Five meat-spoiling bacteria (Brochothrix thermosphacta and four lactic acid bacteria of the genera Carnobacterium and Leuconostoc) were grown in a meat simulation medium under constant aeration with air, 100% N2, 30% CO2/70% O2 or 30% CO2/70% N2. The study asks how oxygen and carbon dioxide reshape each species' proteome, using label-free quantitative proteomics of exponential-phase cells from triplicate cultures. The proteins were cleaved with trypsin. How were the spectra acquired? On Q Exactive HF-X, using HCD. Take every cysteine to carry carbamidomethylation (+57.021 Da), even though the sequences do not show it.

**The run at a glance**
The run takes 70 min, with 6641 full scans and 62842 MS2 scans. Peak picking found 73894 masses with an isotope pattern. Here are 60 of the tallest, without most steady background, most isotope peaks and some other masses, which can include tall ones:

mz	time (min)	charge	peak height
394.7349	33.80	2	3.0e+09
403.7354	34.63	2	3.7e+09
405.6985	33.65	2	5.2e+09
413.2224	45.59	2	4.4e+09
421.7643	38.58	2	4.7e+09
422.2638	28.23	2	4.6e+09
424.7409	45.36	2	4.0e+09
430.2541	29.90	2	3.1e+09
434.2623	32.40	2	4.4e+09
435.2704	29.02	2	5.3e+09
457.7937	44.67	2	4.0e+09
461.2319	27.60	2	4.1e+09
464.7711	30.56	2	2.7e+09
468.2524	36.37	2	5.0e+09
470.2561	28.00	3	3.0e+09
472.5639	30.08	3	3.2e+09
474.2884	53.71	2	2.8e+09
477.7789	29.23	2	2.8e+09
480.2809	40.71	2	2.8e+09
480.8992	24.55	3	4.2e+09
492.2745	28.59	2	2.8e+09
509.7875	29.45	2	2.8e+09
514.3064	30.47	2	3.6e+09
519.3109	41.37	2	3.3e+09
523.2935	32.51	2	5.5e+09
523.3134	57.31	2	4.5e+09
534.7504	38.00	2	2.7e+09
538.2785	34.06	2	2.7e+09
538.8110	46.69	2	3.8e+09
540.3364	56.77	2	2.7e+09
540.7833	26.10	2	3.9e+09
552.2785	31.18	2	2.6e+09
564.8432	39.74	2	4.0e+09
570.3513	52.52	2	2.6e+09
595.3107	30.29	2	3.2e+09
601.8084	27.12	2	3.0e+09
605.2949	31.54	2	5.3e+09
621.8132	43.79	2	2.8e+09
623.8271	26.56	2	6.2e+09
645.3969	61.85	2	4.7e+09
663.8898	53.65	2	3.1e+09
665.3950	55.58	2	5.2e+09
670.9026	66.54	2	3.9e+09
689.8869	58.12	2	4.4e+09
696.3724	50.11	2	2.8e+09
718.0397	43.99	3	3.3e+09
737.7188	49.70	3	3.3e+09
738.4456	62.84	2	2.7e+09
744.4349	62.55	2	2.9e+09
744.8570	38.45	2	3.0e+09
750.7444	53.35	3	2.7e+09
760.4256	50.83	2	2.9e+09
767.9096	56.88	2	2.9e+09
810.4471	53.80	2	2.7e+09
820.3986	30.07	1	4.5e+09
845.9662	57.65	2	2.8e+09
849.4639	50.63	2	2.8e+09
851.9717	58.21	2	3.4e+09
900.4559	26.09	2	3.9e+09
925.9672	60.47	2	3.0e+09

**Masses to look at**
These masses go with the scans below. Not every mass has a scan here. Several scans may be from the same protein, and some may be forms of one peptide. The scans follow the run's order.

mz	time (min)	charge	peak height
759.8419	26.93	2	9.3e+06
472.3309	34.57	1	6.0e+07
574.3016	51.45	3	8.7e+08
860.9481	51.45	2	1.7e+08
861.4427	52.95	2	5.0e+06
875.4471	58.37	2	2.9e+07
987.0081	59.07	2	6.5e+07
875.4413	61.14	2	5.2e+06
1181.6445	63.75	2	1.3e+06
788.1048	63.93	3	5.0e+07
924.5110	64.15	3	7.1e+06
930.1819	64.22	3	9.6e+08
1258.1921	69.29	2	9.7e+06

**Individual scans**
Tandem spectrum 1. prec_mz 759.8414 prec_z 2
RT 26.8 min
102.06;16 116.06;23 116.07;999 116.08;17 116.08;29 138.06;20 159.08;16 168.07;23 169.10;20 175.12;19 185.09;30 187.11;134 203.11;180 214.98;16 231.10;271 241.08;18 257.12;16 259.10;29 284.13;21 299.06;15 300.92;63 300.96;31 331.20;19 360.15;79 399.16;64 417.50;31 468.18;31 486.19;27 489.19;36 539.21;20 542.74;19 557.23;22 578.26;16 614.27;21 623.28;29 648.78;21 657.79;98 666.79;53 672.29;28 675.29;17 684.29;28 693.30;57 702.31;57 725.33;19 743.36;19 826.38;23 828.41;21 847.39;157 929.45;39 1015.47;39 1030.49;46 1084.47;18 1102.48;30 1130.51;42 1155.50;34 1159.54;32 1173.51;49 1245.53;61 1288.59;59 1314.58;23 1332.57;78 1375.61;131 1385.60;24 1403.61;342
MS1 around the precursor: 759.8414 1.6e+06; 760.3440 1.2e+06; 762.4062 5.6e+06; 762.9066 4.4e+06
Ion assignments: y1 +P (116.07), y2 +A (187.11), y7 (672.29), y8 +R (828.41), y9 +T (929.45), y10 +T (1030.49), y11 +E (1159.54), y12 +E (1288.59), b2 +TE (231.10), b3 +E (360.15), b4 +E (489.19), b7 +TTR (847.39), b9 +PA (1015.47), b10 +D (1130.51), b11 +D (1245.53), b11²⁺ (623.28), b12 +S (1332.57), b12²⁺ (666.79), b13 +A (1403.61), b13²⁺ (702.31), y2-H2O (169.10), y5-H2O (486.19), y6-H2O (557.23), b11-H2O²⁺ (614.27), b12-H2O (1314.58), b12-H2O²⁺ (657.79), b13-H2O (1385.60), b13-H2O²⁺ (693.30), a2 (203.11), a13 (1375.61), internal-SA (159.08), internal-EE-H2O (241.08), internal-EE (259.10), internal-PAD (284.13), internal-PADD (399.16), E immonium (102.06)
Proposed sequence: TEEETTRPADDSAP, 0.99
Protein: Elongation factor G (fusA, A0AAW9K0S9)

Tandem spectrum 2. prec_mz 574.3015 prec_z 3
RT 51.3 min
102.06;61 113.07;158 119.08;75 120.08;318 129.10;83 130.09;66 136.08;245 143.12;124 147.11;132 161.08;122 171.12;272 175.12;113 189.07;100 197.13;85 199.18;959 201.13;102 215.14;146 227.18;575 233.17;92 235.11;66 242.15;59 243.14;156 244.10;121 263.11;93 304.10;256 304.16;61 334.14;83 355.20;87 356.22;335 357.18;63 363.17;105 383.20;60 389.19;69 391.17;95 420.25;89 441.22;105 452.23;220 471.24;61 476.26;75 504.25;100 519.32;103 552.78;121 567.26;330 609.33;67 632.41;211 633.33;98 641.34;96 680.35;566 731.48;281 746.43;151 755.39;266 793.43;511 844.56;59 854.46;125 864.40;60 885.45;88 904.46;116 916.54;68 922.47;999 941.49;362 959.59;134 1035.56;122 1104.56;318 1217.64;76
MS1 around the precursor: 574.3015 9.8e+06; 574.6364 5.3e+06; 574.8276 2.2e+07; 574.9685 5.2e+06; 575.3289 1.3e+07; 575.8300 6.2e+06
Ion assignments: y1 +R (175.12), y2 +E (304.16), y3 +H (441.22), y5 +SL (641.34), y6 +N (755.39), y7 +V (854.46), y8 +S (941.49), y8²⁺ (471.24), y9 +Y (1104.56), y9²⁺ (552.78), y10 +L (1217.64), y10²⁺ (609.33), b2 +IG (171.12), b3 +A (242.15), b4 +D (357.18), b5 +F (504.25), a2 (143.12), a5 (476.26), internal-GAD (244.10), internal-ADF (334.14), internal-GADF (391.17), internal-NSLH (452.23), E immonium (102.06), F immonium (120.08), Y immonium (136.08)
Proposed sequence: IGADFLYSVNSLHER, 0.99
Protein: Elongation factor G (fusA, A0AAW9K0S9)
Looks chimeric with: GMDIVIVTTAK (2+), giving y1 (147.11), b2 (189.07), b3 (304.10), y4 (420.25), y6 (632.41), y7 (731.48), y8 (844.56), y9 (959.59)

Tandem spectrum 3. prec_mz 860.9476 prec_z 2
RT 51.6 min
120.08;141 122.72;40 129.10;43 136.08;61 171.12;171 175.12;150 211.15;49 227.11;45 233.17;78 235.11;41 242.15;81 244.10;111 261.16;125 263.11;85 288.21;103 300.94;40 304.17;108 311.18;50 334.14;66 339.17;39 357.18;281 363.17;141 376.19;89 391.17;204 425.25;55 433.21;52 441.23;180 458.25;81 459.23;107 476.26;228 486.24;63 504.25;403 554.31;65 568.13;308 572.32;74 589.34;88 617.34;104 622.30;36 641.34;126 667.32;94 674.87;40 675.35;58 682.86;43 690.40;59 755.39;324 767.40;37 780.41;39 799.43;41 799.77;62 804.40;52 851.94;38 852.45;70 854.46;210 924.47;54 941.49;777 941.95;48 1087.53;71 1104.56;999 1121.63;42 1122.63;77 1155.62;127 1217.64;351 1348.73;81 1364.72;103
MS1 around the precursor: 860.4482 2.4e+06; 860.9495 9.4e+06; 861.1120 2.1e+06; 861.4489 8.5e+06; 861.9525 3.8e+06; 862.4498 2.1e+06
Same neutral mass as scan 2, at another charge and at about the same time. The peaks in common include scan 2's y2, y3, y5, y6, y7, y8, y9 and y10.
Ion assignments: y1 +R (175.12), y2 +E (304.17), y3 +H (441.23), y4 +L (554.31), y5 +S (641.34), y6 +N (755.39), y7 +V (854.46), y8 +S (941.49), y9 +Y (1104.56), y10 +L (1217.64), y11 +F (1364.72), y11²⁺ (682.86), y14²⁺ +GAD (804.40), b2 +IG (171.12), b3 +A (242.15), b4 +D (357.18), b5 +F (504.25), b6 +L (617.34), b7 +Y (780.41), y8-NH3 (924.47), y9-NH3 (1087.53), b4-H2O (339.17), b5-H2O (486.24), a5 (476.26), a6 (589.34), precursor-H2O²⁺ (851.94), internal-FL-CO (233.17), internal-DF-CO (235.11), internal-GAD (244.10), internal-FL (261.16), internal-DF (263.11), internal-ADF (334.14), internal-DFL (376.19), internal-GADF (391.17), F immonium (120.08), Y immonium (136.08), precursor-H2O²⁺ iso1 (852.45)
Proposed sequence: IGADFLYSVNSLHER, 0.99
Protein: Elongation factor G (fusA, A0AAW9K0S9)

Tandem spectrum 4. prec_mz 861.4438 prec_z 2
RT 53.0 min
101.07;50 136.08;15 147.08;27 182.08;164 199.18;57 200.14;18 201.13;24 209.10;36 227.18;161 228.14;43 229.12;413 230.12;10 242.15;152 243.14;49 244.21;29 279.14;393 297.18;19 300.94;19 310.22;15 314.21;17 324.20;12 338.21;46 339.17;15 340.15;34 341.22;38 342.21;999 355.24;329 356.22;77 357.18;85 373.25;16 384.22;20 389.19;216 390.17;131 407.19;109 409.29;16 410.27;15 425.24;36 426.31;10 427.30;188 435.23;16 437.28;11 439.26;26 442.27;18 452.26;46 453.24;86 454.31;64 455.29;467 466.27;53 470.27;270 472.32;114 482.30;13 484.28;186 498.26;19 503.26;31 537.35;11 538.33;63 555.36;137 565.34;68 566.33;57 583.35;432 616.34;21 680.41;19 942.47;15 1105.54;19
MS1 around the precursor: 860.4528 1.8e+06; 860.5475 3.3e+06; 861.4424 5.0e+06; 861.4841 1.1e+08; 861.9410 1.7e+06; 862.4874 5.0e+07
Ion assignments: no ion series assigned
Proposed sequence: unknown

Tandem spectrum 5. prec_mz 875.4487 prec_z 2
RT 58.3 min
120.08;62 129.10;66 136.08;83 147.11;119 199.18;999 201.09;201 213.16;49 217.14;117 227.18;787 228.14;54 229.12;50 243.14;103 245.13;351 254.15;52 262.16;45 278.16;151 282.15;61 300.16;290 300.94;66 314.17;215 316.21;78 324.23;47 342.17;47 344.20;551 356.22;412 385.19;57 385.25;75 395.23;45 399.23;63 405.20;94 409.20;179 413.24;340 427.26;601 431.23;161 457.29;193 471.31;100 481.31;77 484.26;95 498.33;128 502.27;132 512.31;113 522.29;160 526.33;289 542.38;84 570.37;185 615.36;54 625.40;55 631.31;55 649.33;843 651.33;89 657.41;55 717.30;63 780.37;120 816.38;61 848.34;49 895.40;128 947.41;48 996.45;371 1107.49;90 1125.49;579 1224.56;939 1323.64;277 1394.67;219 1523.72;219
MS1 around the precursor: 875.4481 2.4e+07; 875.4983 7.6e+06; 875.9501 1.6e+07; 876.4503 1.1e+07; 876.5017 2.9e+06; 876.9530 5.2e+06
Ion assignments: y1 +K (147.11), y2 +M (278.16), y3 +M (409.20), y4 +L (522.29), y5 +E (651.33), y6 +E (780.37), y7 +D (895.40), y8 +T (996.45), y9 +E (1125.49), y10 +V (1224.56), y11 +V (1323.64), y12 +A (1394.67), y13 +E (1523.72), b2 +LI (227.18), b3 +E (356.22), b4 +A (427.26), b5 +V (526.33), b6 +V (625.40), y1-H2O (129.10), y9-H2O (1107.49), a2 (199.18), a5 (498.33), internal-EA (201.09), internal-VE (229.12), internal-IE (243.14), internal-EAV-H2O (282.15), internal-EAV (300.16), internal-IEA (314.17), internal-EAVV (399.23), internal-IEAV (413.24)
Proposed sequence: LIEAVVETDEELMMK, 0.99
Protein: Elongation factor G (fusA, A0AAW9K0S9)

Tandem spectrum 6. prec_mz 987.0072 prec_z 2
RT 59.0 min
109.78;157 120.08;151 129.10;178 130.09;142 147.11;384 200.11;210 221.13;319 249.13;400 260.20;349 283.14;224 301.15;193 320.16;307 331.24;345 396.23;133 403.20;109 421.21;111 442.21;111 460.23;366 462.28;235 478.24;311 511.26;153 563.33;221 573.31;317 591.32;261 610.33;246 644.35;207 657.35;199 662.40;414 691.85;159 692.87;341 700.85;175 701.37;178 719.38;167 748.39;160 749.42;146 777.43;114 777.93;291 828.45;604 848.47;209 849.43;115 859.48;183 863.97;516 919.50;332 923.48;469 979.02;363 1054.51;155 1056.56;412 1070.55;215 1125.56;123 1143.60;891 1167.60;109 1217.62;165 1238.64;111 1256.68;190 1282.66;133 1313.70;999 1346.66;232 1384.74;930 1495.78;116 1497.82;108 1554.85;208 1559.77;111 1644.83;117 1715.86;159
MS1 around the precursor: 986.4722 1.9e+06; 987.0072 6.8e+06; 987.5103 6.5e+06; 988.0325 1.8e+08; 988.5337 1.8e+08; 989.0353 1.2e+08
Ion assignments: y1 +K (147.11), y9 (923.48), y10 +F (1070.55), y11 +F (1217.62), y12 +E (1346.66), y14 +NV (1559.77), b2 +QA (200.11), b3 +T (301.15), y1-H2O (129.10), y1-NH3 (130.09), y9-CH4SO (859.48), y12-CH4SO (1282.66), y14-CH4SO (1495.78), b3-H2O (283.14), b4-H2O (396.23), b5-NH3 (511.26), b6-NH3 (610.33), F immonium (120.08)
Proposed sequence: QATINVEFFPVM(ox)AGSAFK, 0.90
Protein: Elongation factor G (fusA, A0AAW9K0S9)

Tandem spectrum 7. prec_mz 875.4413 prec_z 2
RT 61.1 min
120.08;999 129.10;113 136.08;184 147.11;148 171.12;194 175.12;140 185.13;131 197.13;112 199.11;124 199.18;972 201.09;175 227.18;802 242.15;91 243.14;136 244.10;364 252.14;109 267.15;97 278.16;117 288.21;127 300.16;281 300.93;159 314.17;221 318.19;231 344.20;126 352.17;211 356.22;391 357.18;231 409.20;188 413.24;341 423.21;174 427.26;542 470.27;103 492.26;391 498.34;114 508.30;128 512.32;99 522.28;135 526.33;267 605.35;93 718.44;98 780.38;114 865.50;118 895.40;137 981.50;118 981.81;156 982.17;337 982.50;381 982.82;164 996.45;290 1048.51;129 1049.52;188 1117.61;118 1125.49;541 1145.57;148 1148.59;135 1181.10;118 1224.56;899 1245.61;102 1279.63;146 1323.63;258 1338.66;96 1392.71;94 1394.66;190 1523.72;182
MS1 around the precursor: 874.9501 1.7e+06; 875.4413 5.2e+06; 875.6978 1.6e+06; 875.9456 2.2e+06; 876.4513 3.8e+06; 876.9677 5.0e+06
Same precursor as scan 5, but 3 min later. Shared peaks include that scan's y6, y7, y8, y9, y10, y11, y12 and y13.
Ion assignments: y1 +K (147.11), y2 +M (278.16), y3 +M (409.20), y4 +L (522.28), y6 +EE (780.38), y7 +D (895.40), y8 +T (996.45), y9 +E (1125.49), y10 +V (1224.56), y11 +V (1323.63), y12 +A (1394.66), y13 +E (1523.72), b2 +LI (227.18), b3 +E (356.22), b4 +A (427.26), b5 +V (526.33), y1-H2O (129.10), a2 (199.18), a5 (498.34), internal-AV (171.12), internal-EA (201.09), internal-IE (243.14), internal-EAV (300.16), internal-IEA (314.17), internal-IEAV (413.24)
Proposed sequence: LIEAVVETDEELMMK, 0.90
Protein: Elongation factor G (fusA, A0AAW9K0S9)

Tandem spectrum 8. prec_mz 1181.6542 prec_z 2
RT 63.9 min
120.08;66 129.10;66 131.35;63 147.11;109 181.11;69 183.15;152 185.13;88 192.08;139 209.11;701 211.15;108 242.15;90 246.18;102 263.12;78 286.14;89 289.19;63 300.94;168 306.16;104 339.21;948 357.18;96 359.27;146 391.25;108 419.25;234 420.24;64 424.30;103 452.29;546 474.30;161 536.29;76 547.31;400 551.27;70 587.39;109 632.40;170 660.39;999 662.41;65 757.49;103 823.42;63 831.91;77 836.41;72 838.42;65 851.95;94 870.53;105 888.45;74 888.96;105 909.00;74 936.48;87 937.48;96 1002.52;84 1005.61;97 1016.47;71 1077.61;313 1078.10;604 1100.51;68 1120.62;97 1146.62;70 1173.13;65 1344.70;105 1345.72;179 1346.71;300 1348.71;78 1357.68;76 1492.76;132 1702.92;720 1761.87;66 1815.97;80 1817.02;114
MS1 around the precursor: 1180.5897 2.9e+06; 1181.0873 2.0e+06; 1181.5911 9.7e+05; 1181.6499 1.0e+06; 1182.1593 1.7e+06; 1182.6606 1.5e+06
Ion assignments: y1 +K (147.11), y2 +V (246.18), y3 +L (359.27), y4 +D (474.30), y5 +I (587.39), y7 +GI (757.49), y9 +FT (1005.61), y10 +D (1120.62), y14 (1492.76), y16 +PI (1702.92), y16²⁺ (851.95), y17 +L (1815.97), y20²⁺ +PIQ (1077.61), b2 +AH (209.11), b3 +P (306.16), b4 +I (419.25), b5 +Q (547.31), b6 +L (660.39), b8 +PI (870.53), b13 (1357.68), b16²⁺ +FTG (831.91), b17²⁺ +I (888.45), b19²⁺ +ID (1002.52), y1-H2O (129.10), y12-H2O (1346.71), b16-NH3²⁺ (823.42), b18-NH3²⁺ (936.48), a2 (181.11), a4 (391.25), a6 (632.40), precursor-NH3²⁺ (1173.13), internal-PI-CO (183.15), internal-PI (211.15), internal-IQ (242.15), internal-PIQ (339.21), internal-PIQL (452.29), F immonium (120.08), b17²⁺ iso1 (888.96), y20²⁺ iso1 (1078.10)
Proposed sequence: AHPIQLPIGAEDDFTGIIDLVK, 0.99
Protein: Elongation factor G (fusA, A0AAW9K0S9)

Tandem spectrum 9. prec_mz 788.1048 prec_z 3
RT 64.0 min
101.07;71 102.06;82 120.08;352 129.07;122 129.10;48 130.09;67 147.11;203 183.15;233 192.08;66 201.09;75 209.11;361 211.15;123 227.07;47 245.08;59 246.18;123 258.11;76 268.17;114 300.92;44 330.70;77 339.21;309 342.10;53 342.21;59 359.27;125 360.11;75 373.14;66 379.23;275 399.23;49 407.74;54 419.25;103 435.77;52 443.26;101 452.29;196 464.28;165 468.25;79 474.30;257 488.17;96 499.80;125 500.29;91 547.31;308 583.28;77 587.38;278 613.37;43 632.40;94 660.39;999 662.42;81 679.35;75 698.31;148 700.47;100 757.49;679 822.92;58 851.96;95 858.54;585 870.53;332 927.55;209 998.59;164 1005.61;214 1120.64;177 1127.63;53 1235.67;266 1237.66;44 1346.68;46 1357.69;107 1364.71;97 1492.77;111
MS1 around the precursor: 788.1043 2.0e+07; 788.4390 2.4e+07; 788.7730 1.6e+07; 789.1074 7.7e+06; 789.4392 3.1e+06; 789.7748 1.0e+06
The same neutral mass as scan 8, in a different charge state and at about the same time. The peaks in common include that scan's y3, y4, y5, y7, y9, y10, y14 and y16²⁺.
Ion assignments: y1 +K (147.11), y2 +V (246.18), y3 +L (359.27), y4 +D (474.30), y5 +I (587.38), y6 +I (700.47), y7 +G (757.49), y8 +T (858.54), y9 +F (1005.61), y10 +D (1120.64), y11 +D (1235.67), y12 +E (1364.71), y14 +GA (1492.77), y16²⁺ +PI (851.96), b2 +AH (209.11), b4 +PI (419.25), b5 +Q (547.31), b6 +L (660.39), b6²⁺ (330.70), b7²⁺ +P (379.23), b8 +I (870.53), b8²⁺ (435.77), b9 +G (927.55), b9²⁺ (464.28), b10 +A (998.59), b10²⁺ (499.80), b11 +E (1127.63), b13 +DD (1357.69), b13²⁺ (679.35), y1-H2O (129.10), y1-NH3 (130.09), b16-H2O²⁺ (822.92), a6 (632.40), internal-GA (129.07), internal-PI-CO (183.15), internal-AE (201.09), internal-PI (211.15), internal-ED-H2O (227.07), internal-ED (245.08), internal-GAE (258.11), internal-PIG (268.17), internal-PIQ (339.21), internal-EDD-H2O (342.10), internal-IID (342.21), internal-EDD (360.11), internal-GAED (373.14), internal-GIID (399.23), internal-PIQL (452.29), internal-PIGAE (468.25), internal-PIGAED (583.28), Q immonium (101.07), E immonium (102.06), F immonium (120.08)
Proposed sequence: AHPIQLPIGAEDDFTGIIDLVK, 0.99
Protein: Elongation factor G (fusA, A0AAW9K0S9)

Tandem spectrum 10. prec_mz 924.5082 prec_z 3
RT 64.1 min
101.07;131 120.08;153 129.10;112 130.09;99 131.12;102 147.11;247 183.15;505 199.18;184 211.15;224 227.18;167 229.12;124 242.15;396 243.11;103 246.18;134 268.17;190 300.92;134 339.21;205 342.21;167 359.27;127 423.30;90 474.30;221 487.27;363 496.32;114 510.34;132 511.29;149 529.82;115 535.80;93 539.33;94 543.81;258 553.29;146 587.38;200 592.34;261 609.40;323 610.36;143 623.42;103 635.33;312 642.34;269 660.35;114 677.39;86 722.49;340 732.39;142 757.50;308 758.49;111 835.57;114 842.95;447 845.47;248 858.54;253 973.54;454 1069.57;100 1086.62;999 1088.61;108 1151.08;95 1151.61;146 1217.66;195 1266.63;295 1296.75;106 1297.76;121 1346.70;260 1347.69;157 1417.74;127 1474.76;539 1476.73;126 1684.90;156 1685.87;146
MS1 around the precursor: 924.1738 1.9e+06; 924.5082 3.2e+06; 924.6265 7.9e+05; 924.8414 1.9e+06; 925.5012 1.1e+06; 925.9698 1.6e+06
Ion assignments: no ion series assigned
Proposed sequence: none found

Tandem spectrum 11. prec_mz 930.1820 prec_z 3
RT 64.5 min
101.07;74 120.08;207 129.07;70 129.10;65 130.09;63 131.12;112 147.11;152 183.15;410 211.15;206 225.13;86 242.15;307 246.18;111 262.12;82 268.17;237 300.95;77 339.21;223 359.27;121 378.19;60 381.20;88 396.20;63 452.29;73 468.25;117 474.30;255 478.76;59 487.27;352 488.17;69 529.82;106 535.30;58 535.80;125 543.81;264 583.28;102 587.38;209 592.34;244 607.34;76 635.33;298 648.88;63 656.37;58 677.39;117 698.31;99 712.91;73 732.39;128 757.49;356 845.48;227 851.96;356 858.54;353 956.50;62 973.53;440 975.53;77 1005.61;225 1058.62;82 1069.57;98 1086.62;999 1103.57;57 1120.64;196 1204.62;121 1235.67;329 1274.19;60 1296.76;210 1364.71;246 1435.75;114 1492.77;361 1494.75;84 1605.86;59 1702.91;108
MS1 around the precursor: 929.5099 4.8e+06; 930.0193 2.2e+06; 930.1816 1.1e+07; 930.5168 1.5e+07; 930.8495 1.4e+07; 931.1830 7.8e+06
Against scan 8, the neutral mass is about 426.23 Da heavier. The peaks in common include that scan's y4, y5, y7, y9, y10, y14, y16 and y16²⁺. Shifted by that mass: that scan's b2 to 635.33 (b6 here), b3 to 732.39 (b7 here), b4 to 845.48 (b8 here), b5 to 973.53 (b9 here), b6 to 1086.62 (b10 here).
Ion assignments: y1 +K (147.11), y2 +V (246.18), y3 +L (359.27), y4 +D (474.30), y5 +I (587.38), y7 +GI (757.49), y8 +T (858.54), y9 +F (1005.61), y10 +D (1120.64), y11 +D (1235.67), y12 +E (1364.71), y13 +A (1435.75), y14 +G (1492.77), y15 +I (1605.86), y16 +P (1702.91), y16²⁺ (851.96), y24²⁺ (1274.19), b2 +LQ (242.15), b6 (635.33), b7 +P (732.39), b8 +I (845.48), b9 +Q (973.53), b9²⁺ (487.27), b10 +L (1086.62), b10²⁺ (543.81), b11²⁺ +P (592.34), b12 +I (1296.76), b12²⁺ (648.88), b13²⁺ +G (677.39), b14²⁺ +A (712.91), y1-H2O (129.10), y1-NH3 (130.09), b2-NH3 (225.13), b9-NH3²⁺ (478.76), b10-NH3²⁺ (535.30), a6 (607.34), a10 (1058.62), internal-GA (129.07), internal-PI-CO (183.15), internal-PI (211.15), internal-PIG (268.17), internal-PIQ (339.21), internal-PIQL (452.29), internal-PIGAE (468.25), internal-PIGAED (583.28), Q immonium (101.07), F immonium (120.08)
Proposed sequence: LQANAHPIQLPIGAEDDFTGIIDLVK, 0.99
Protein: Elongation factor G (fusA, A0AAW9K0S9)

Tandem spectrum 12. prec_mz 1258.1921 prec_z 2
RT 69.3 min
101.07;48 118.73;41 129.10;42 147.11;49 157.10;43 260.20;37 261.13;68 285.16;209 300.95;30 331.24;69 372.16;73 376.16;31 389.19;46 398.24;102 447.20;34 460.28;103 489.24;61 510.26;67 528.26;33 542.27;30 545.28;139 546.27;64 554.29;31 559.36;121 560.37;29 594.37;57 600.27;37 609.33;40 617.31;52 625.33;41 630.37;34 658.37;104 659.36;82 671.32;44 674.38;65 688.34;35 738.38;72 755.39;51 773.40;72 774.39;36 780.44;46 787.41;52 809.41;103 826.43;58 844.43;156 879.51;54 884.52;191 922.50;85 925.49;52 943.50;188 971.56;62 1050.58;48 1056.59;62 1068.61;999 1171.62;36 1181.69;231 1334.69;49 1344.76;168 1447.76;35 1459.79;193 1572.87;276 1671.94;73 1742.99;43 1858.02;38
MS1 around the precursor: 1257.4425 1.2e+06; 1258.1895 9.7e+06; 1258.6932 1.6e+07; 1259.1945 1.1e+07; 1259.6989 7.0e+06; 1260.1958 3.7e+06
Ion assignments: y1 +K (147.11), y2 +I (260.20), y3 +A (331.24), y4 +E (460.28), y5 +V (559.36), y6 +D (674.38), y8 +PL (884.52), y9 +S (971.56), y10 +P (1068.61), y11 +L (1181.69), y12 +Y (1344.76), y13 +D (1459.79), y14 +L (1572.87), y15 +V (1671.94), y16 +A (1742.99), y17 +D (1858.02), b2 +GV (157.10), b3 +Q (285.16), b4 +L (398.24), b5 +M(ox) (545.28), b6 +L (658.37), b7 +D (773.40), b8 +A (844.43), b9 +V (943.50), b10 +L (1056.59), b11 +D (1171.62), b12 +Y (1334.69), b13 +L (1447.76), b5-NH3 (528.26), b6-CH4SO (594.37), b7-H2O (755.39), b8-CH4SO (780.44), b8-H2O (826.43), b9-CH4SO (879.51), b9-H2O (925.49), a2 (129.10), a6 (630.37), internal-LM(ox) (261.13), internal-M(ox)LD (376.16), internal-QLM(ox) (389.19), internal-M(ox)LDA (447.20), internal-LM(ox)LD (489.24), internal-PSPLD (510.26), internal-PLDVE (554.29), internal-PSPLDV (609.33), internal-PLDVEA (625.33), Q immonium (101.07)
Proposed sequence: GVQLM(ox)LDAVLDYLPSPLDVEAIK, 0.99
Protein: Elongation factor G (fusA, A0AAW9K0S9)

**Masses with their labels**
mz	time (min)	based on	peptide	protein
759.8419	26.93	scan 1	TEEETTRPADDSAP	fusA
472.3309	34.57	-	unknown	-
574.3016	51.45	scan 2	IGADFLYSVNSLHER	fusA
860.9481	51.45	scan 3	IGADFLYSVNSLHER	fusA
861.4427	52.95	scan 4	unknown	-
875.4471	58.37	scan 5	LIEAVVETDEELMMK	fusA
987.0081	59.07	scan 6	QATINVEFFPVM(ox)AGSAFK	fusA
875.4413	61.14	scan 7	LIEAVVETDEELMMK	fusA
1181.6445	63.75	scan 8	AHPIQLPIGAEDDFTGIIDLVK	fusA
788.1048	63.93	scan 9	AHPIQLPIGAEDDFTGIIDLVK	fusA
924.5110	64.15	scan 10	unknown	-
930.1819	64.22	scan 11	LQANAHPIQLPIGAEDDFTGIIDLVK	fusA
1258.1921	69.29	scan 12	GVQLM(ox)LDAVLDYLPSPLDVEAIK	fusA

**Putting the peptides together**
- Scans 1, 2, 3, 5, 6, 7, 8, 9, 11 and 12: 7 peptides of Elongation factor G (fusA, A0AAW9K0S9). These scans cover residues 141-181, 215-229, 247-264, 267-289 and 295-308 of its 694 residues.